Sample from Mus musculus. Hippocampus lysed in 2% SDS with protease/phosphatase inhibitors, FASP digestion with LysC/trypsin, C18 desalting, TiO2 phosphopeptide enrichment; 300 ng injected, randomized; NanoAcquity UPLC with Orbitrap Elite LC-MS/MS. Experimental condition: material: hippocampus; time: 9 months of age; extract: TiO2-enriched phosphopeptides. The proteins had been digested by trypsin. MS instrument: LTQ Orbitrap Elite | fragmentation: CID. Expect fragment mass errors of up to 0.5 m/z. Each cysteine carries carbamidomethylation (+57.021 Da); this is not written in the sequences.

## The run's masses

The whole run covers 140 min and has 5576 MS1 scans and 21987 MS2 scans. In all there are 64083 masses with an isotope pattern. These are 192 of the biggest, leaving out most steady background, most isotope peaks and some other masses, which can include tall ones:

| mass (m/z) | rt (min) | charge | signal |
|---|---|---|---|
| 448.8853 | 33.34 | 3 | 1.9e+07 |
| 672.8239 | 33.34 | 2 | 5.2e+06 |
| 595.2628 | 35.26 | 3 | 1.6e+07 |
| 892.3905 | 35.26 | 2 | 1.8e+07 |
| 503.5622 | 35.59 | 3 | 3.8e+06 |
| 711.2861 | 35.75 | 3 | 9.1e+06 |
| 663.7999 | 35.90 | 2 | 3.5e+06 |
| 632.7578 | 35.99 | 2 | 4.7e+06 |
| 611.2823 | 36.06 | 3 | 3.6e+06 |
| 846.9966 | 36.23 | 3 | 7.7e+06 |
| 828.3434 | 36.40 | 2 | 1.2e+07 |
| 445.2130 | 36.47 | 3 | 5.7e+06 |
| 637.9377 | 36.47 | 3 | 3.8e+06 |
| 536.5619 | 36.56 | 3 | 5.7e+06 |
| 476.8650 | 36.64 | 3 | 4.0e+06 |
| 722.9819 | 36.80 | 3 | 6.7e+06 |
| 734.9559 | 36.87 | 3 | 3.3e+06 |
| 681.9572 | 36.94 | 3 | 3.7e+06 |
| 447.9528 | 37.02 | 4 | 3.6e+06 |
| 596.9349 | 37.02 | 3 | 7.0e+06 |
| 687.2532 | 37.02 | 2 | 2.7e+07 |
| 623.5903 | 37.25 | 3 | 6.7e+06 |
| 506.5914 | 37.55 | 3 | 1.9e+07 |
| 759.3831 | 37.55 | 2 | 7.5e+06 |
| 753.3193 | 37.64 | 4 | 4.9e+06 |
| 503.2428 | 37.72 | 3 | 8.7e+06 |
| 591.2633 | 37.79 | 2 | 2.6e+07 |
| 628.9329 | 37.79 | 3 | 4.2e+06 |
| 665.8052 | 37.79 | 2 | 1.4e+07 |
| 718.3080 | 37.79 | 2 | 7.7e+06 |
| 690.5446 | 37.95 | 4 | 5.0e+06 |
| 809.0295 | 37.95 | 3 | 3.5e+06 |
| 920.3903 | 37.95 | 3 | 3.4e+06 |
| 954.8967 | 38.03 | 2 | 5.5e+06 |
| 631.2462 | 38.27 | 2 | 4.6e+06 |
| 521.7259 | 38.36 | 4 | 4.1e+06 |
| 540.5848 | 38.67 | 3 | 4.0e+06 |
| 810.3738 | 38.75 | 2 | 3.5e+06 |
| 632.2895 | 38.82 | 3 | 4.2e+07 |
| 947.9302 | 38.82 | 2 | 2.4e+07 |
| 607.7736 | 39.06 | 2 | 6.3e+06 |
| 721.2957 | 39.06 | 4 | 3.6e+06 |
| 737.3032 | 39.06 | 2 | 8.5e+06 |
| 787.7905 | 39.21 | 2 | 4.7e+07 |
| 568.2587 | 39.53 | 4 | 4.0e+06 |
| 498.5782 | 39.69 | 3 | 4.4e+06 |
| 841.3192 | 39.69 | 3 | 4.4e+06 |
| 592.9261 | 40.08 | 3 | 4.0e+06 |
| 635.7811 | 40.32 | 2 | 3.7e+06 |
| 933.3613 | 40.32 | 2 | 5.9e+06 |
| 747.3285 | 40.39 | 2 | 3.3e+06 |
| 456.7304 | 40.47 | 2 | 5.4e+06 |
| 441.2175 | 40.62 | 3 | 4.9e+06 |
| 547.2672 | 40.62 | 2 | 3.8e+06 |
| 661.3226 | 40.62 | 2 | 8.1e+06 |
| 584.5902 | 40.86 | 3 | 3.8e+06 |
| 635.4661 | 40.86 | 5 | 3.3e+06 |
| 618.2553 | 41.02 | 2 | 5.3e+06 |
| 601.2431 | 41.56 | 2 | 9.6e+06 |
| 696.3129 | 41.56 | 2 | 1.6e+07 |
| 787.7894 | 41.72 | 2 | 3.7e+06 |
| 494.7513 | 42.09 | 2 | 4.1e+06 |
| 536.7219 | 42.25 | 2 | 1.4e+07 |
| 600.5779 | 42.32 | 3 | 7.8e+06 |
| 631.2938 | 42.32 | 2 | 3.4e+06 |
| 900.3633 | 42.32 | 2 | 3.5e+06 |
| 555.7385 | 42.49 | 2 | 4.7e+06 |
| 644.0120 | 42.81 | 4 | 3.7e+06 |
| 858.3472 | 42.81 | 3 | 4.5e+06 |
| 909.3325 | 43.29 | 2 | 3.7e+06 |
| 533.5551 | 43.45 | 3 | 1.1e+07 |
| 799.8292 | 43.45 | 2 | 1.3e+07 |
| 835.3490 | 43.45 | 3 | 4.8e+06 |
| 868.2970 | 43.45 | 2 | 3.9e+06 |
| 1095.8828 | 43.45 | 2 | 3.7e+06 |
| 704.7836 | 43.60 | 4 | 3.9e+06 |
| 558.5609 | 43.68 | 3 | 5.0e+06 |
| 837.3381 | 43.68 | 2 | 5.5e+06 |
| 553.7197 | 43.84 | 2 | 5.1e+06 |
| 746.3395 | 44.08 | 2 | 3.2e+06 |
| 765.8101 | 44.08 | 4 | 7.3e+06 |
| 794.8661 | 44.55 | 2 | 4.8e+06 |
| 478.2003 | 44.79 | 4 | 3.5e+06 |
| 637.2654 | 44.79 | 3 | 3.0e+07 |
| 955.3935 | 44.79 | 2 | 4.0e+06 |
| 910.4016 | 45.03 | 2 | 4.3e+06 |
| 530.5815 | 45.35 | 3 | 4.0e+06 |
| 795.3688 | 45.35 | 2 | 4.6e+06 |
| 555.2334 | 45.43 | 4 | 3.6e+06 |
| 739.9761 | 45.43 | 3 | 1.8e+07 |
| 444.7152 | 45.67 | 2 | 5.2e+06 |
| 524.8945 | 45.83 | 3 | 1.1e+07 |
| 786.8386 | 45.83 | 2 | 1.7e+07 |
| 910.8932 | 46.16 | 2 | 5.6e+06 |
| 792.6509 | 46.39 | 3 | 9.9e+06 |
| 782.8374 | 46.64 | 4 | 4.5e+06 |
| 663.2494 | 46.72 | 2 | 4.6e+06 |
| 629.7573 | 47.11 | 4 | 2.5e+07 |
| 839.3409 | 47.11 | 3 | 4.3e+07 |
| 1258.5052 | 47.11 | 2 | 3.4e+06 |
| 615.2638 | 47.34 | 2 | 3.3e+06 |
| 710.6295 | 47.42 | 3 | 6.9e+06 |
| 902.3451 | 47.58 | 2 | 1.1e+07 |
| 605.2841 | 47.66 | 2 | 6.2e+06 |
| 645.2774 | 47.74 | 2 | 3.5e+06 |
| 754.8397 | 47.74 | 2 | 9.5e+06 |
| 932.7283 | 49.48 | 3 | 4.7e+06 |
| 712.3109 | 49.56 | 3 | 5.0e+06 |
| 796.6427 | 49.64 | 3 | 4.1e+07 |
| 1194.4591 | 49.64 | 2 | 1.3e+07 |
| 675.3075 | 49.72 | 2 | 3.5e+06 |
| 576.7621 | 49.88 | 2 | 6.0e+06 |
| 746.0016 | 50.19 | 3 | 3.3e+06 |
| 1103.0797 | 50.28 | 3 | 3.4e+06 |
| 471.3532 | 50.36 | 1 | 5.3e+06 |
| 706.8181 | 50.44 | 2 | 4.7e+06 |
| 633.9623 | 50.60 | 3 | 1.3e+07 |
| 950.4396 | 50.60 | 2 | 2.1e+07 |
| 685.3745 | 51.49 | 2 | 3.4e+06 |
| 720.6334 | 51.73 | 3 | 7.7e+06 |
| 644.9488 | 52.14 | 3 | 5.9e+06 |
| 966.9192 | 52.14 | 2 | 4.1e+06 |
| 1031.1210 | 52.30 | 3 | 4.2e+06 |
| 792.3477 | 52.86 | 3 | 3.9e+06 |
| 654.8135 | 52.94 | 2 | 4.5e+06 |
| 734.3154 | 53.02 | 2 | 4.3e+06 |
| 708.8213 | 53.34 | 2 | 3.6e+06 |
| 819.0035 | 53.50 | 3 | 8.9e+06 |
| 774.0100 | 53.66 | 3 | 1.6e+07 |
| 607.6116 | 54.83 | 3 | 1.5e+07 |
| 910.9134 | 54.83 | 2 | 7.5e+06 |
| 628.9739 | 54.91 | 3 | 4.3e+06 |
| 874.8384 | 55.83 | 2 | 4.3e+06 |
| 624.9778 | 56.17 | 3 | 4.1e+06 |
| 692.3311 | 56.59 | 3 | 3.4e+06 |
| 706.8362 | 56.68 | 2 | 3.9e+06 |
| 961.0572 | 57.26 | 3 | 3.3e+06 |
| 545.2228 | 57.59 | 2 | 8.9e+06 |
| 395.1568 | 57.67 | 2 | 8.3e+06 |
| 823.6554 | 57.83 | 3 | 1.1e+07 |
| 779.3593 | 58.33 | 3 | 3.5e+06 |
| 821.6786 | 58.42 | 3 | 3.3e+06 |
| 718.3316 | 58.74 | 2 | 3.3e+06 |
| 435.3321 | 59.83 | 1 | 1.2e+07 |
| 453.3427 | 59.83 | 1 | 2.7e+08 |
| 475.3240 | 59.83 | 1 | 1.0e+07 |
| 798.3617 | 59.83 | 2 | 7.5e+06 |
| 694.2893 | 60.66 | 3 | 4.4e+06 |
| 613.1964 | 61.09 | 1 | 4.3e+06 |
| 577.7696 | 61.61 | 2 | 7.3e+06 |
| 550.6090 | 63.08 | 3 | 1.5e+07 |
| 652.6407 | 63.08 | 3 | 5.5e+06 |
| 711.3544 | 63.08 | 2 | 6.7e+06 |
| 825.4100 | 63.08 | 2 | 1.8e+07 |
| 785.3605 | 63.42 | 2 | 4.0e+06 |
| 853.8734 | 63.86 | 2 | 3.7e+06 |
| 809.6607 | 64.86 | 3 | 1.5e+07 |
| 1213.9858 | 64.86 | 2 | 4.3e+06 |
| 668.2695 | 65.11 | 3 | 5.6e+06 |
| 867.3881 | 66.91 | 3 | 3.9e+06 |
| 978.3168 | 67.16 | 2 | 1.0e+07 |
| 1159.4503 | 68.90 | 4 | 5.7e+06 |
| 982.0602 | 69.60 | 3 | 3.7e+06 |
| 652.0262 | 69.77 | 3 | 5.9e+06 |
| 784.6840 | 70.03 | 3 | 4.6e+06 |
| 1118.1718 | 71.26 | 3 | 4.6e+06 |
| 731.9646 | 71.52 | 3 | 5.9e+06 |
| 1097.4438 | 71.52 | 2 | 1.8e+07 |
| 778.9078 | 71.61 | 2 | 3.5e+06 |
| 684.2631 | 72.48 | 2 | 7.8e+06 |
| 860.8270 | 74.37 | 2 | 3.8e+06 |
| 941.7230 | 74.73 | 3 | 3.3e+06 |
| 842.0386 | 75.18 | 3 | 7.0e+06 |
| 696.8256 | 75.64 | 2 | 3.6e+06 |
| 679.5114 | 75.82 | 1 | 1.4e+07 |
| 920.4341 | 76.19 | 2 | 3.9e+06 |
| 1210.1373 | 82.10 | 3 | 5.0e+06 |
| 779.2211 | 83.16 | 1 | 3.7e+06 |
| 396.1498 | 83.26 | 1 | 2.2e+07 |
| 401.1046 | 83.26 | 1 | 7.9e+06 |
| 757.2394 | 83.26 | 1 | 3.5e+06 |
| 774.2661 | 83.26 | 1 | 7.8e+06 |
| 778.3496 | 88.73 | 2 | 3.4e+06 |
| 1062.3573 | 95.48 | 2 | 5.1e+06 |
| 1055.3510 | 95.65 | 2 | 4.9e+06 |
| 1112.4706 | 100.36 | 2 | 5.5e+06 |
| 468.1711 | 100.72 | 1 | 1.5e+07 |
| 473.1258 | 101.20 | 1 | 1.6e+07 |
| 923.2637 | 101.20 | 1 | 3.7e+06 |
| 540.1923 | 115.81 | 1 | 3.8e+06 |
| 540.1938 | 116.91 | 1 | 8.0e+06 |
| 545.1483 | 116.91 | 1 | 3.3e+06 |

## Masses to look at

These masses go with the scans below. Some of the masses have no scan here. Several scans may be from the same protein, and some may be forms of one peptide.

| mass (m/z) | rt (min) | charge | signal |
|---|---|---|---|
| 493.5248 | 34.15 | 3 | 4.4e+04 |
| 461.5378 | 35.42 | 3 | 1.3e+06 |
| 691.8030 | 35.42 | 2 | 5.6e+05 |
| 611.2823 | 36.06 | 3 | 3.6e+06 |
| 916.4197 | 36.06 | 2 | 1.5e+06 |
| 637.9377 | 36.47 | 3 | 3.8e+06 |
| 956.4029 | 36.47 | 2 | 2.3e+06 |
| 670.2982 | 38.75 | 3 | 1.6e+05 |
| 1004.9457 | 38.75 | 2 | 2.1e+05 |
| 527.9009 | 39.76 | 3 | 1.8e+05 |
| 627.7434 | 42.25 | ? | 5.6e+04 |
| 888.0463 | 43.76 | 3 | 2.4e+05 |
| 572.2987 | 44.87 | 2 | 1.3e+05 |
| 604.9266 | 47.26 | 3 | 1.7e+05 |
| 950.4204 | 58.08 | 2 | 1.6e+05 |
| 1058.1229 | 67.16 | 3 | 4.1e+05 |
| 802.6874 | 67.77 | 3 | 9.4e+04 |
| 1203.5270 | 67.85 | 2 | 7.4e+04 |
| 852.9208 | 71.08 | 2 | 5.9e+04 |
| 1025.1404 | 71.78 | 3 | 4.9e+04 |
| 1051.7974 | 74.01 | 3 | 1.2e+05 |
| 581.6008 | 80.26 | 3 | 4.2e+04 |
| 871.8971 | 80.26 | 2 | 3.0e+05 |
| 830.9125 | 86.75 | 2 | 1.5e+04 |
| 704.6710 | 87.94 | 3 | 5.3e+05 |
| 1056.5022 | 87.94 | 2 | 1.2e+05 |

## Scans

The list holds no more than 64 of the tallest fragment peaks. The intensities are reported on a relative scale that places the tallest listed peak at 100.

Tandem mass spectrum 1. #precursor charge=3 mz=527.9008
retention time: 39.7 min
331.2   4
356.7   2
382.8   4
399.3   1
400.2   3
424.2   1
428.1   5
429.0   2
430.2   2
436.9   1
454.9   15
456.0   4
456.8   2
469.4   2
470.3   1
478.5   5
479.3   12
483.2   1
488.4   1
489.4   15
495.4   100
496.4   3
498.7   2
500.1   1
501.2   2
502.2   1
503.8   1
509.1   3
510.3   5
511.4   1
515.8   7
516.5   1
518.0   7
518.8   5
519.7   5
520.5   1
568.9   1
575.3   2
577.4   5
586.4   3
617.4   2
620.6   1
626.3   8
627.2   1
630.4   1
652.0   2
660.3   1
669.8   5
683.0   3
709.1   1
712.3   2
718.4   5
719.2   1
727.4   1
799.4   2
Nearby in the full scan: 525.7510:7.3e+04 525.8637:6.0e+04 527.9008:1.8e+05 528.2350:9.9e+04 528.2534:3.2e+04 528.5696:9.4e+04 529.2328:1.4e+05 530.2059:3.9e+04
Interpreted peaks: 331.2 y3 +LAK | 712.3 y6 +HED | 799.4 y7 +S | 400.2 y7^2 | 586.4 y11^2 | 626.3 b11^2 | 683.0 b12^2 +L | 718.4 b13^2 +A | 479.3 b13^3 | 509.1 b4-NH3 | 454.9 b9-H3PO4^2 | 495.4 precursor-H3PO4^3
Peptide call: RSS[Phospho]DGSLSHEDLAK - 65% or RS[Phospho]SDGSLSHEDLAK - 30%
These differ only in where the modification sits.

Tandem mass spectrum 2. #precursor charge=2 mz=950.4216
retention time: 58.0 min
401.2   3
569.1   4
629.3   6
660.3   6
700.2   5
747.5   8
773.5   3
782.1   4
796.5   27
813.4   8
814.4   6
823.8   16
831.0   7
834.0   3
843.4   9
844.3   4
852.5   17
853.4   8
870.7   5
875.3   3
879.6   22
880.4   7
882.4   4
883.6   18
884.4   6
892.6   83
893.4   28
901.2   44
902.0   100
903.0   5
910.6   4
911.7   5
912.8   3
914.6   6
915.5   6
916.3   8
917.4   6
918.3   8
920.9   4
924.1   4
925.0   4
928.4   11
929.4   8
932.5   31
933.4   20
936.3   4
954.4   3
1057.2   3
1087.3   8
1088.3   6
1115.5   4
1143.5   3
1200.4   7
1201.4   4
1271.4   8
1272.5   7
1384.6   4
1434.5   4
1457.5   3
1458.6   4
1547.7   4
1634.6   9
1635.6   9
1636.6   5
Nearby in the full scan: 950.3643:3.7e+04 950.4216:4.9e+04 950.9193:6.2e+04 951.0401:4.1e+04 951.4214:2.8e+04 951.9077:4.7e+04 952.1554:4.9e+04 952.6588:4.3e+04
Interpreted peaks: 843.4 y7 | 1087.3 y9 +DE | 1200.4 y10 +L | 1271.4 y11 +A | 1384.6 y12 +L | 1547.7 y13 +Y | 629.3 b5 | 700.2 b6 +A | 813.4 b7 +L | 928.4 b8 +D | 954.4 y8-H2O | 1457.5 b13-H3PO4 | 1634.6 y14 or b14-H2O | 901.2 precursor-H3PO4^2 | 814.4 b7 M+1 | 844.3 y7 M+1 | 929.4 b8 M+1 | 1088.3 y9 M+1 | 1201.4 y10 M+1 | 1272.5 y11 M+1 | 1458.6 b13-H3PO4 M+1
Peptide call: HQSYLALDETETS[Phospho]PTK - 70% or HQSYLALDET[Phospho]ETSPTK - 10% or HQSYLALDETETSPT[Phospho]K - 10% or HQSYLALDETET[Phospho]SPTK - 10%
These differ only in where the modification sits.

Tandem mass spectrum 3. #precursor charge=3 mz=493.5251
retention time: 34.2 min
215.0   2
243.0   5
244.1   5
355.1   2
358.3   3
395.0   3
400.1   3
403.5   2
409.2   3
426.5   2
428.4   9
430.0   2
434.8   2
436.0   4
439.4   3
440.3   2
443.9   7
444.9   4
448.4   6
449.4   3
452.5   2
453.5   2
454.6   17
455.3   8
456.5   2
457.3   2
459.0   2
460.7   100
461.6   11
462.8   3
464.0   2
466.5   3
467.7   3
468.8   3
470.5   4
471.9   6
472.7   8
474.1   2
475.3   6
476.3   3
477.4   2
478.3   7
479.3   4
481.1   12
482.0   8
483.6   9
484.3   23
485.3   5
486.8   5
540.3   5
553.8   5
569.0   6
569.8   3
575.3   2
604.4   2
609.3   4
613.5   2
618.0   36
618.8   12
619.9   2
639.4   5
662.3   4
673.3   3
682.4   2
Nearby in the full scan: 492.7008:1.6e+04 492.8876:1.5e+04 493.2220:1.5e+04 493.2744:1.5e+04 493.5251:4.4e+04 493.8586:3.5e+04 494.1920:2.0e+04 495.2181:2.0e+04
Interpreted peaks: 575.3 y5 | 662.3 y6 +S | 618.0 b11-H3PO4^2 or b10^2 | 460.7 precursor-H3PO4^3
Peptide call: M[Oxidation]HDS[Phospho]HLSSDEPK - 95%

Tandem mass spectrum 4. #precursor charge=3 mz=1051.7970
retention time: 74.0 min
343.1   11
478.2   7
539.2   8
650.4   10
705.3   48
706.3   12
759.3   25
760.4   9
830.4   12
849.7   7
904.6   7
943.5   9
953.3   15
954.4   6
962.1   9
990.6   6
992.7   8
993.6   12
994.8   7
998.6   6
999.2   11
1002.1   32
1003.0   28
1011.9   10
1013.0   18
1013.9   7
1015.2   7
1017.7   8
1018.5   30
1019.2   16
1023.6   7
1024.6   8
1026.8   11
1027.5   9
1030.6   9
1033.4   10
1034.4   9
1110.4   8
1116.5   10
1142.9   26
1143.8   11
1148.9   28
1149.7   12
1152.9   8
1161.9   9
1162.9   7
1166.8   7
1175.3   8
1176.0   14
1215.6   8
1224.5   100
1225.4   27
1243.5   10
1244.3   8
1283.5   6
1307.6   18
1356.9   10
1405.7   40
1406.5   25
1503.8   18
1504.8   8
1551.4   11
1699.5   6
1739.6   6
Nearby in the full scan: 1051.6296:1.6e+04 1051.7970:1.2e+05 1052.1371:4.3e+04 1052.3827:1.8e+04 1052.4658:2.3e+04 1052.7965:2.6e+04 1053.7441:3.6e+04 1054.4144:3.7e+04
Interpreted peaks: 343.1 y3 +PVK | 539.2 y5 +PV | 830.4 y7 +YQ | 943.5 y8 +L | 1030.6 y9 +S | 999.2 y17^2 | 1176.0 y21^2 | 1224.5 y22^2 +P | 705.3 b7 | 1161.9 b22^2 | 1243.5 b23^2 +Y | 1307.6 b24^2 +Q | 1405.7 b26^2 +PV | 1503.8 b28^2 +PV | 650.4 y6-NH3 | 1166.8 y21-H2O^2 | 1175.3 y22-H3PO4^2 | 1215.6 y22-H2O^2 | 1013.0 b20-H3PO4^2 | 1152.9 b22-H2O^2 | 1356.9 b26-H3PO4^2 or y25-H2O^2 | 1018.5 precursor-H3PO4^3
Peptide call: VQPPSPVPPGAEAS[Phospho]DSS[Phospho]DDESLYQPVPVK at M+1 - 30% or VQPPSPVPPGAEAS[Phospho]DS[Phospho]SDDESLYQPVPVK at M+1 - 30% or VQPPSPVPPGAEASDS[Phospho]S[Phospho]DDESLYQPVPVK at M+1 - 15% or VQPPSPVPPGAEAS[Phospho]DSSDDES[Phospho]LYQPVPVK at M+1 - 5% or something else - 20%
These differ only in where the modification sits.

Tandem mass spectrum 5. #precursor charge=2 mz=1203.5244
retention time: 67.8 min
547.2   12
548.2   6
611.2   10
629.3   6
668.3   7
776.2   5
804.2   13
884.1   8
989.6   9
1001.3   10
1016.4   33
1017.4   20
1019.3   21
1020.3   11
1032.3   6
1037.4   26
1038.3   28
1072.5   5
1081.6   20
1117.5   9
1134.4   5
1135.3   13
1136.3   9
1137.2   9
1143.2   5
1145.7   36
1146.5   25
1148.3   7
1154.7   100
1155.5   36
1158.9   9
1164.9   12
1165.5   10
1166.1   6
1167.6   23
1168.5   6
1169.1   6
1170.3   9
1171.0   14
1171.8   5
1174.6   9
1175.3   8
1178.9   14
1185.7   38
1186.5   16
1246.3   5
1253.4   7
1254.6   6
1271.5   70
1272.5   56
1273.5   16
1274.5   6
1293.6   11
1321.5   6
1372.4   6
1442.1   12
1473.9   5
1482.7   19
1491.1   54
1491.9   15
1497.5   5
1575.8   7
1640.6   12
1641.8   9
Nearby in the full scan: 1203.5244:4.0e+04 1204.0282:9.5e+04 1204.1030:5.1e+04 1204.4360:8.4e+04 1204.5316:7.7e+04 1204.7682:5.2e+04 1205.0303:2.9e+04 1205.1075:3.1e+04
Interpreted peaks: 547.2 y5 | 804.2 y7 +EQ | 1016.4 y9 +PD | 1117.5 y10 +T | 1174.6 y11 +G | 1271.5 y12 +P | 1640.6 y16 | 989.6 y19^2 +LGS[Phospho] | 1081.6 y21^2 +SP | 1135.3 b11 | 1253.4 y12-H2O | 1032.3 y21-H3PO4^2 | 1072.5 y21-H2O^2 | 668.3 b7-H3PO4 | 1037.4 b11-H3PO4 | 1134.4 b12-H3PO4 | 1372.4 b14-H2O | 1154.7 precursor-H3PO4^2 | 1017.4 y9 M+1 | 1136.3 b11 M+1 | 1272.5 y12 M+1 | 1641.8 y16 M+1
Peptide call: EDSPLGS[Phospho]PGSQPGTPDEQPVFGK - 85% or EDS[Phospho]PLGSPGSQPGTPDEQPVFGK - 5% or EDSPLGSPGS[Phospho]QPGTPDEQPVFGK - 5%
These differ only in where the modification sits.

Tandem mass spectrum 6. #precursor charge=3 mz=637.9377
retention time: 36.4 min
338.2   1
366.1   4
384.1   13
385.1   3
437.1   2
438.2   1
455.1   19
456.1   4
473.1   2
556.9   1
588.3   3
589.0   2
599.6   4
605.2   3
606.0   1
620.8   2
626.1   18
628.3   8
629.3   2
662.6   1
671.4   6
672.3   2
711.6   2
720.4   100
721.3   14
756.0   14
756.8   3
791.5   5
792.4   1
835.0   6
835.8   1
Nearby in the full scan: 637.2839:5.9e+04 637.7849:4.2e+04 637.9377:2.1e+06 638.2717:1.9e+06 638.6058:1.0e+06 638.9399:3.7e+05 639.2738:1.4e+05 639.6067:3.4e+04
Interpreted peaks: 720.4 y13^2 | 756.0 y14^2 +A | 791.5 y15^2 +A | 473.1 b5 | 455.1 b5-H2O or y5-H3PO4
Peptide call: ENSAAPS[Phospho]PGRPQSAS[Phospho]PAK - 85% or something else - 15%

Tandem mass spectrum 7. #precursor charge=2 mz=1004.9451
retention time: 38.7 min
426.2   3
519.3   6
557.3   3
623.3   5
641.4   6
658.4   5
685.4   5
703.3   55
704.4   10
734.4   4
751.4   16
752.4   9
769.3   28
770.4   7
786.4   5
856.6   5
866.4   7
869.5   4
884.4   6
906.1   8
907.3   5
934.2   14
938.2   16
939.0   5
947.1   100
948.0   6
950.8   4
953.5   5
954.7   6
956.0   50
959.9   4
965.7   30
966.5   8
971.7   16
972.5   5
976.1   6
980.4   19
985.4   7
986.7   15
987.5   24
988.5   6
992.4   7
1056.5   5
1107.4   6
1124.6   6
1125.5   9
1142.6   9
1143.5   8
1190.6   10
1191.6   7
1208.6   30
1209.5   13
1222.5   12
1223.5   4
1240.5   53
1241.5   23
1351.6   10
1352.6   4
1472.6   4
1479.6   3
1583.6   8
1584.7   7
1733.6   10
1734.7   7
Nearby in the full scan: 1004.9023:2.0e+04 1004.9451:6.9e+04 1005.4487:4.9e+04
Interpreted peaks: 519.3 y5 | 703.3 y7 +PS | 884.4 y8 +T[Phospho] | 985.4 y9 +T | 1056.5 y10 +A | 1240.5 y12 +PS | 1583.6 y15 +SQQ | 906.1 y17^2 +VQ | 426.2 b4 | 641.4 b6 +SQ | 769.3 b7 +Q | 866.4 b8 +P | 953.5 b9 +S | 1125.5 b11 +AT | 1733.6 b17 | 685.4 y7-H2O | 786.4 y8-H3PO4 | 1142.6 y12-H3PO4 | 1222.5 y12-H2O | 1351.6 y13-NH3 | 1479.6 y14-NH3 | 623.3 b6-H2O | 751.4 b7-H2O | 1208.6 b12-H3PO4 | 1472.6 b14-H2O | 956.0 precursor-H3PO4^2 | 704.4 y7 M+1 | 752.4 b7-H2O M+1 | 770.4 b7 M+1 | 1209.5 b12-H3PO4 M+1 | 1241.5 y12 M+1 | 1352.6 y13-NH3 M+1 | 1584.7 y15 M+1 | 1734.7 b17 M+1
Peptide call: TPVQSQQPSATT[Phospho]PSGADEK - 95%

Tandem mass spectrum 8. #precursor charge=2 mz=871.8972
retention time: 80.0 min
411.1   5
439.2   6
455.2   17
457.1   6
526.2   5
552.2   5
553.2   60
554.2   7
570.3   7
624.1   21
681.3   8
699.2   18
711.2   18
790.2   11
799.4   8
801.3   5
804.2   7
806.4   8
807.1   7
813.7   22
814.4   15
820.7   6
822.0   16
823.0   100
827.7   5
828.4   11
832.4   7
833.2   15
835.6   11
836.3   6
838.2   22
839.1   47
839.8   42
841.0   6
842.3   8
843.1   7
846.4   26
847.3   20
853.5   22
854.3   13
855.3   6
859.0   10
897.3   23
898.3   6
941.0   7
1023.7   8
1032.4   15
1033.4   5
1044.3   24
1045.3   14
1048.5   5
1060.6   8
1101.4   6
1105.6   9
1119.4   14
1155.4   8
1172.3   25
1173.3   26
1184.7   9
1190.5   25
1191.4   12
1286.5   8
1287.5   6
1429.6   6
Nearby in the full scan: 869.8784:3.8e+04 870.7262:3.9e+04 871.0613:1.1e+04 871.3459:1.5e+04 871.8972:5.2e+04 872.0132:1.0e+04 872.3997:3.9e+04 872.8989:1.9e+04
Interpreted peaks: 553.2 y5 | 624.1 y6 +A | 711.2 y7 +S | 897.3 y9 +GE | 1044.3 y10 +F | 1173.3 y11 +E | 1286.5 y12 +L | 457.1 b4 | 570.3 b5 +L | 699.2 b6 +E | 846.4 b7 +F | 1032.4 b9 +GE | 1119.4 b10 +S | 1190.5 b11 +A | 1429.6 b14 +PAA | 455.2 y5-H3PO4 | 526.2 y6-H3PO4 | 799.4 y9-H3PO4 | 1155.4 y11-H2O | 552.2 b5-H2O | 681.3 b6-H2O | 828.4 b7-H2O | 1101.4 b10-H2O | 823.0 precursor-H3PO4^2 | 554.2 y5 M+1 | 898.3 y9 M+1 | 1033.4 b9 M+1 | 1045.3 y10 M+1 | 1191.4 b11 M+1
Peptide call: EIDVLEFGESAPAAS[Phospho]K - 99%

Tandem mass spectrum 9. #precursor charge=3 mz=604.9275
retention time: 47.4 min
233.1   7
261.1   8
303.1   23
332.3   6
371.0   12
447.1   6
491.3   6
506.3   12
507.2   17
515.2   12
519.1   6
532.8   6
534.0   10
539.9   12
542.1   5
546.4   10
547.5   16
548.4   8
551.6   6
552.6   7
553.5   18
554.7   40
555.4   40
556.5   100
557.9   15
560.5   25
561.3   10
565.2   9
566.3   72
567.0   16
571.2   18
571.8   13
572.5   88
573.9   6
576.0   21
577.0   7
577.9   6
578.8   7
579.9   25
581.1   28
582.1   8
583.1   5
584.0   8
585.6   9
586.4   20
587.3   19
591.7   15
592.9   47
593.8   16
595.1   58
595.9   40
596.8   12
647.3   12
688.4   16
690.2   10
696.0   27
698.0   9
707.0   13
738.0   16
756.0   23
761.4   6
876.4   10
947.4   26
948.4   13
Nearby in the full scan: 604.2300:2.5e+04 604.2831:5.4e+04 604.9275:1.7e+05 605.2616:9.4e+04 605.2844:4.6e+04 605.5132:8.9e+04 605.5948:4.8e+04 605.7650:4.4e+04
Interpreted peaks: 303.1 y2 +QR | 553.5 y9^2 | 647.3 y11^2 +ST | 696.0 y12^2 +P | 756.0 b14^2 | 707.0 b14-H3PO4^2 | 572.5 precursor-H3PO4^3
Peptide call: GPTS[Phospho]PSTPRIS[Phospho]PGDQR - 65% or GPT[Phospho]SPSTPRIS[Phospho]PGDQR - 20% or something else - 15%
These differ only in where the modification sits.

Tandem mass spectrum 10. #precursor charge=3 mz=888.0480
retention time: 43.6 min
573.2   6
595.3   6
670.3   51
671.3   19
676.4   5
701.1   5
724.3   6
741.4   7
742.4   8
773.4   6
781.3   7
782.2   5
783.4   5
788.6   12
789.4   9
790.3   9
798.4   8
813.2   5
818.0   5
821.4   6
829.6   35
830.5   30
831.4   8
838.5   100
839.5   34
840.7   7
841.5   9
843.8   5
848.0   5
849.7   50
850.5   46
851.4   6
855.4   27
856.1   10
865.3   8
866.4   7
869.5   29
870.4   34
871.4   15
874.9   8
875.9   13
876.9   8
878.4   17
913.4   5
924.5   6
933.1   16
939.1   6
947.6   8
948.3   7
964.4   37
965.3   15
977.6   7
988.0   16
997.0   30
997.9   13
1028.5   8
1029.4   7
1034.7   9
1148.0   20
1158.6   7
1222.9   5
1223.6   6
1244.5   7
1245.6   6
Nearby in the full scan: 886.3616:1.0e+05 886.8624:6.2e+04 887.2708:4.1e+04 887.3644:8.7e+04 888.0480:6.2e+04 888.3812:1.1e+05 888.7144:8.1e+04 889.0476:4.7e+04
Interpreted peaks: 573.2 y5 | 670.3 y6 +P | 798.4 y7 +Q | 913.4 y8 +D | 1028.5 y9 +D | 1244.5 y11 +SE | 849.7 y15^2 | 977.6 y17^2 +RV | 1034.7 y18^2 +N | 595.3 b5 | 865.3 b7 +NR | 964.4 b8 +V | 818.0 b14^2 | 933.1 b16^2 +DD | 997.0 b17^2 +Q | 1158.6 b20^2 +PPE | 781.3 y7-NH3 | 988.0 b17-H2O^2 | 855.4 precursor-H3PO4^3 | 671.3 y6 M+1 | 965.3 b8 M+1 | 1245.6 y11 M+1
Peptide call: SNS[Phospho]PENRVPTQQSEDDQPPEEAK - 80% or S[Phospho]NSPENRVPTQQSEDDQPPEEAK - 15%
These differ only in where the modification sits.

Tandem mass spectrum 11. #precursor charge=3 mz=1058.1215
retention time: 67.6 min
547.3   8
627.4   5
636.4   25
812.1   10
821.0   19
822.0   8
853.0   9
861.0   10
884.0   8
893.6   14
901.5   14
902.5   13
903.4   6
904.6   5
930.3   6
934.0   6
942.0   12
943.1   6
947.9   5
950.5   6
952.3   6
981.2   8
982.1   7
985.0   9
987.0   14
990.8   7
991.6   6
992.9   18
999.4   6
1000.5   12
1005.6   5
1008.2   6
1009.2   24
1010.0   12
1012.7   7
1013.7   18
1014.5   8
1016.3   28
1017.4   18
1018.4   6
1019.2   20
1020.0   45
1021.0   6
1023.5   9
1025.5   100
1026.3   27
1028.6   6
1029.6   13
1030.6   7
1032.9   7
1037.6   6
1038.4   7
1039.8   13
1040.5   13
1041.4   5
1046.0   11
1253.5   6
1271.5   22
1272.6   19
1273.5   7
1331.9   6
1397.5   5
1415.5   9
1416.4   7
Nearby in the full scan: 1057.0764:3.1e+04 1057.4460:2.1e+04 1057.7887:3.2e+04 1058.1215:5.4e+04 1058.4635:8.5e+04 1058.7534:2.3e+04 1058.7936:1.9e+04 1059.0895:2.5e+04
Interpreted peaks: 547.3 y5 | 1016.3 y9 | 1271.5 y12 +PGT | 636.4 y12^2 | 821.0 y16^2 | 904.6 y17^2 +S[Phospho] | 930.3 b8 | 812.1 y16-H2O^2 | 884.0 y18-H3PO4^2 | 942.0 b17-H2O^2 | 950.5 b18-H3PO4^2 | 1029.6 b20-H3PO4^2 or y20-NH3^2 | 1025.5 precursor-H3PO4^3 | 1017.4 y9 M+1 | 1272.6 y12 M+1
Peptide call: EESLAREDS[Phospho]PLGS[Phospho]PGSQPGTPDEQPVFGK at M+1 - 60% or EESLAREDSPLGS[Phospho]PGS[Phospho]QPGTPDEQPVFGK at M+1 - 15% or EESLAREDS[Phospho]PLGSPGS[Phospho]QPGTPDEQPVFGK at M+1 - 5% or something else - 20%
These differ only in where the modification sits.

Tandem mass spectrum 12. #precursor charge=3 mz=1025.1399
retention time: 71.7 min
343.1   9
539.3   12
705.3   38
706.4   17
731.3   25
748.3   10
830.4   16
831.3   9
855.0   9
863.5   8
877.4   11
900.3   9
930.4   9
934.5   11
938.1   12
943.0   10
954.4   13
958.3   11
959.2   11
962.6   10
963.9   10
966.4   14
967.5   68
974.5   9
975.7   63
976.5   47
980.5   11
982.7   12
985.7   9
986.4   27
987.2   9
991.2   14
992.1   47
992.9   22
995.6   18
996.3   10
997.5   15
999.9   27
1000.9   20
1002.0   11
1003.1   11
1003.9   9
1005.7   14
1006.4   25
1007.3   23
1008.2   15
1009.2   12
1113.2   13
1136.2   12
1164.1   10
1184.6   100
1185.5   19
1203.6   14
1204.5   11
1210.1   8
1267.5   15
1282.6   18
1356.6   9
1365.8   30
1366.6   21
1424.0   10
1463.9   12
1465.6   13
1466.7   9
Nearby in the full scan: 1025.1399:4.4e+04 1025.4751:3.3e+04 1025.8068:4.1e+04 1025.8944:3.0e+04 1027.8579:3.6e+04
Interpreted peaks: 343.1 y3 +PVK | 539.3 y5 +PV | 830.4 y7 +YQ | 1136.2 y21^2 | 1184.6 y22^2 +P | 1282.6 y24^2 +PV | 705.3 b7 | 1203.6 b23^2 | 1463.9 b28^2 | 974.5 y18-H3PO4^2 | 1113.2 b22-H2O^2 | 1356.6 b26-H2O^2 | 1267.5 b24^2 or b25-H3PO4^2 | 1365.8 b26^2 or y26-H2O^2 | 992.1 precursor-H3PO4^3 | 831.3 y7 M+1
Peptide call: VQPPSPVPPGAEAS[Phospho]DSSDDESLYQPVPVK at M+1 - 30% or VQPPSPVPPGAEASDSSDDES[Phospho]LYQPVPVK at M+1 - 25% or VQPPSPVPPGAEASDS[Phospho]SDDESLYQPVPVK at M+1 - 20% or VQPPSPVPPGAEASDSS[Phospho]DDESLYQPVPVK at M+1 - 15%
These differ only in where the modification sits.

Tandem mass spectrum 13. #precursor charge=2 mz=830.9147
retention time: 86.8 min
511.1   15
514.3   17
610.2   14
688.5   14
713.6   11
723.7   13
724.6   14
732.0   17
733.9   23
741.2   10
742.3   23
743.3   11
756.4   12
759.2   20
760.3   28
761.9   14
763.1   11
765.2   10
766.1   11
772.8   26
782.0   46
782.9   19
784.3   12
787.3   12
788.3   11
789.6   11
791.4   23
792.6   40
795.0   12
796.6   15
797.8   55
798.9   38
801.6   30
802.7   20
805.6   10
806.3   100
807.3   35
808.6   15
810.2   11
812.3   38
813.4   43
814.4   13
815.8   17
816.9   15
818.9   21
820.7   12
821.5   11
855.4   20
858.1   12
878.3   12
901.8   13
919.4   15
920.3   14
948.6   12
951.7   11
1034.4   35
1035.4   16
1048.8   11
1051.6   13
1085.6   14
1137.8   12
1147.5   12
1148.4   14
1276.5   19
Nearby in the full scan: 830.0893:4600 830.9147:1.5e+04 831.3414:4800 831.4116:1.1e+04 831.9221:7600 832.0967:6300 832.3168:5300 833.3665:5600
Interpreted peaks: 511.1 y4 | 610.2 y5 +V | 806.3 y7 +PV | 919.4 y8 +I | 1034.4 y9 +D | 1147.5 y10 +I | 1276.5 y11 +E | 514.3 b5 | 742.3 b7 +ID | 855.4 b8 +I | 1051.6 b10 +PV | 782.0 precursor-H3PO4^2 | 743.3 b7 M+1 | 807.3 y7 M+1 | 1035.4 y9 M+1
Peptide call: LSAIEIDIPVVS[Phospho]HST - 45% or LSAIEIDIPVVSHS[Phospho]T - 45% or LSAIEIDIPVVSHST[Phospho] - 5%
These differ only in where the modification sits.

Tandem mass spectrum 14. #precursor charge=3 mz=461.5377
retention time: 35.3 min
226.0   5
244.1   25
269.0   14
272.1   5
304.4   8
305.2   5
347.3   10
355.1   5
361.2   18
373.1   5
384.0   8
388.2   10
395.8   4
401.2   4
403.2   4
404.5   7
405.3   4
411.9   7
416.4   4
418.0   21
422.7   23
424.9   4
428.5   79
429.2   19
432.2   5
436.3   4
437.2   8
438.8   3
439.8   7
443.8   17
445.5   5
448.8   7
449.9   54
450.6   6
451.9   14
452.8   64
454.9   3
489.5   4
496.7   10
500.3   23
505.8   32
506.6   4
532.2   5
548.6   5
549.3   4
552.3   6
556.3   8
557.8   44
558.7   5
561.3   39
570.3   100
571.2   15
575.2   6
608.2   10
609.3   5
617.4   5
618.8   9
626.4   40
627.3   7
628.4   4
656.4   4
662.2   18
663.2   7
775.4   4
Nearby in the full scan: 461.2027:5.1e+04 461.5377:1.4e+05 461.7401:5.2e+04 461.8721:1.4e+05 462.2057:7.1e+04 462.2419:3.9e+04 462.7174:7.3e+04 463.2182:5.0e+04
Interpreted peaks: 244.1 y2 +PK | 373.1 y3 +E | 575.2 y5 +SD | 662.2 y6 +S | 775.4 y7 +L | 388.2 y7^2 | 500.3 y9^2 +SH | 557.8 y10^2 +D | 626.4 y11^2 +H | 418.0 y11^3 | 269.0 b2 +MH | 384.0 b3 +D | 608.2 b5 +SH | 361.2 b6^2 +L | 505.8 b9^2 +SSD | 570.3 b10^2 +E | 618.8 b11^2 +P | 226.0 y2-H2O | 355.1 y3-H2O | 496.7 b9-H2O^2 | 561.3 b10-H2O^2 | 609.3 b5 M+1 | 663.2 y6 M+1
Peptide call: MHDSHLSSDEPK - 99%

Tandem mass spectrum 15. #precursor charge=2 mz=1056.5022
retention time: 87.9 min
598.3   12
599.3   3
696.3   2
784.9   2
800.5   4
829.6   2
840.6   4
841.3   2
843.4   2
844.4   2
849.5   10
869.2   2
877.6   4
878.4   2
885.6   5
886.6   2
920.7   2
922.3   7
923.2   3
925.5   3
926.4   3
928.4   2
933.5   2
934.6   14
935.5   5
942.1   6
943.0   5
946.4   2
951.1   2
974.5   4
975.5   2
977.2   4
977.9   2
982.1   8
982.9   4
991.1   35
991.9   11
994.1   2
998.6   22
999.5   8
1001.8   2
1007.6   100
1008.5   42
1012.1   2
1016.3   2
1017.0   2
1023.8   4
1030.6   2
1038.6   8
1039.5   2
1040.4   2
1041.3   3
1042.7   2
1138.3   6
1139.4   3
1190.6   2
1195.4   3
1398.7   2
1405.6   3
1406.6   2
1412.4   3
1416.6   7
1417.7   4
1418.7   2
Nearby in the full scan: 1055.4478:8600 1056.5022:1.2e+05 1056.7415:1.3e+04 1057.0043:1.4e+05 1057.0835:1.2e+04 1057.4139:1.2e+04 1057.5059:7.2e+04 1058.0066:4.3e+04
Interpreted peaks: 974.5 y9 | 1190.6 y11 +SE | 1416.6 y13 +PE | 922.3 b7 | 1138.3 b9 +SE | 1195.4 b10 +G | 1405.6 b12 +PI | 849.5 b14^2 +YE | 934.6 b16^2 +GL | 991.1 b17^2 +I | 1398.7 y13-H2O | 598.3 b5-H3PO4 | 1040.4 b9-H3PO4 | 942.1 b17-H3PO4^2 | 1007.6 precursor-H3PO4^2 | 599.3 b5-H3PO4 M+1 | 923.2 b7 M+1 | 975.5 y9 M+1 | 1139.4 b9 M+1 | 1406.6 b12 M+1 | 1417.7 y13 M+1
Peptide call: S[Phospho]RRESPESEGPIYEGLIL - 85% or SRRES[Phospho]PESEGPIYEGLIL - 15%
These differ only in where the modification sits.

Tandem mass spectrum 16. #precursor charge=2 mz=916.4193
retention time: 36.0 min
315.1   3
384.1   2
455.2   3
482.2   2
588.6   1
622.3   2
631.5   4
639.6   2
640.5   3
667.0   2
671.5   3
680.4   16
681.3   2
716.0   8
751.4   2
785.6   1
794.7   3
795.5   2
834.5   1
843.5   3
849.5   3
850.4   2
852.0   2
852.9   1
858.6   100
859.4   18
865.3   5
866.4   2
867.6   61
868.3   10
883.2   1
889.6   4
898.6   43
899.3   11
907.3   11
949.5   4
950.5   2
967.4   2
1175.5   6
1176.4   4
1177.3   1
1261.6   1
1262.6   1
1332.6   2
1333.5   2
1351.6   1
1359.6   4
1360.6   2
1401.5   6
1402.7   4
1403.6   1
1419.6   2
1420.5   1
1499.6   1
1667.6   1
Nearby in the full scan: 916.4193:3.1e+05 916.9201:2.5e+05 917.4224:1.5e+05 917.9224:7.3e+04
Interpreted peaks: 315.1 y3 +PAK | 482.2 y4 +S[Phospho] | 865.3 y8 | 1359.6 y13 | 680.4 y13^2 | 716.0 y14^2 +A | 852.0 y17^2 +NSA | 967.4 b10 | 949.5 b10-H2O | 1419.6 b15-H3PO4 | 1499.6 b15-H2O | 867.6 precursor-H3PO4^2 | 907.3 precursor-H2O^2 | 866.4 y8 M+1 | 1360.6 y13 M+1 | 1420.5 b15-H3PO4 M+1
Peptide call: ENSAAPSPGRPQSAS[Phospho]PAK - 98%

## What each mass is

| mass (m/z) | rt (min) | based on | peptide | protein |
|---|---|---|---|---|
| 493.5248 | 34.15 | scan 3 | M[Oxidation]HDS[Phospho]HLSSDEPK | Slc1a2 |
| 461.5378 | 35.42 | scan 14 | MHDSHLSSDEPK | Slc1a2 |
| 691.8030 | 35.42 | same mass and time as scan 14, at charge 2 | MHDSHLSSDEPK | Slc1a2 |
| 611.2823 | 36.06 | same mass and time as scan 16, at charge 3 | ENSAAPSPGRPQSAS[Phospho]PAK | Palm |
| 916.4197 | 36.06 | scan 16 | ENSAAPSPGRPQSAS[Phospho]PAK | Palm |
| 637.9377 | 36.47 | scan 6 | ENSAAPS[Phospho]PGRPQSAS[Phospho]PAK | Palm |
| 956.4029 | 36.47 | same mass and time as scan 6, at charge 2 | ENSAAPS[Phospho]PGRPQSAS[Phospho]PAK | Palm |
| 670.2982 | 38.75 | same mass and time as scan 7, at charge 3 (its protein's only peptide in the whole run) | TPVQSQQPSATT[Phospho]PSGADEK | Psmd2 (rests on one peptide) |
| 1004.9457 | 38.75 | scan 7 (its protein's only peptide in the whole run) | TPVQSQQPSATT[Phospho]PSGADEK | Psmd2 (rests on one peptide) |
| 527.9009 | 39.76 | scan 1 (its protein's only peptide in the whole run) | RSS[Phospho]DGSLSHEDLAK (site uncertain) | Ppfia1 (rests on one peptide) |
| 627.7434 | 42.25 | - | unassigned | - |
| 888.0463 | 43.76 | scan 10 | SNS[Phospho]PENRVPTQQSEDDQPPEEAK (site uncertain) | Ank3 |
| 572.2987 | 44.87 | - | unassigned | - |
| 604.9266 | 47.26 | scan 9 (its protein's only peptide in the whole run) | GPTS[Phospho]PSTPRIS[Phospho]PGDQR (site uncertain) | Npdc1 (rests on one peptide) |
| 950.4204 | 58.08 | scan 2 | HQSYLALDETETS[Phospho]PTK (site uncertain) | Ank3 |
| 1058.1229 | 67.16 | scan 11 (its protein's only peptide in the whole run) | EESLAREDS[Phospho]PLGS[Phospho]PGSQPGTPDEQPVFGK at M+1 (uncertain) | Ermn, if the peptide is right (rests on one peptide) |
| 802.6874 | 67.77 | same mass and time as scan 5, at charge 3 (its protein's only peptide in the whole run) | EDSPLGS[Phospho]PGSQPGTPDEQPVFGK (site uncertain) | Ermn (rests on one peptide) |
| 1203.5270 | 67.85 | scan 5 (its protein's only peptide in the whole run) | EDSPLGS[Phospho]PGSQPGTPDEQPVFGK (site uncertain) | Ermn (rests on one peptide) |
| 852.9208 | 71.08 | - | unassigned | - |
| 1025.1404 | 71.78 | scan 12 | VQPPSPVPPGAEAS[Phospho]DSSDDESLYQPVPVK at M+1 (site uncertain) | Ank3 |
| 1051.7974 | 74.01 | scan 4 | VQPPSPVPPGAEAS[Phospho]DSS[Phospho]DDESLYQPVPVK at M+1 (only a guess) | Ank3, if the peptide is right |
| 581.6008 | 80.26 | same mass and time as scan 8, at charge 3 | EIDVLEFGESAPAAS[Phospho]K | Palm |
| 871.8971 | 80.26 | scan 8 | EIDVLEFGESAPAAS[Phospho]K | Palm |
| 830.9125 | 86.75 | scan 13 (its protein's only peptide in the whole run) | LSAIEIDIPVVS[Phospho]HST (site uncertain) | Cldn12 (rests on one peptide) |
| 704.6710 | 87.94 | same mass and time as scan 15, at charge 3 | S[Phospho]RRESPESEGPIYEGLIL (site uncertain) | Vps35 |
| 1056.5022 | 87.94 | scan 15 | S[Phospho]RRESPESEGPIYEGLIL (site uncertain) | Vps35 |

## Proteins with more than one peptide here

- Scans 2, 10 and 12: 3 peptides of 480-kDa ankyrinG (Ank3, W6PPR4). These scans cover residues 2660-2682, 3018-3033 and 3276-3304 of its 4332 residues. Scan 4 may belong here too.
- Scans 6, 8 and 16: 2 peptides of Paralemmin-1 (Palm, Q9Z0P4). These scans cover residues 94-127 of its 383 residues.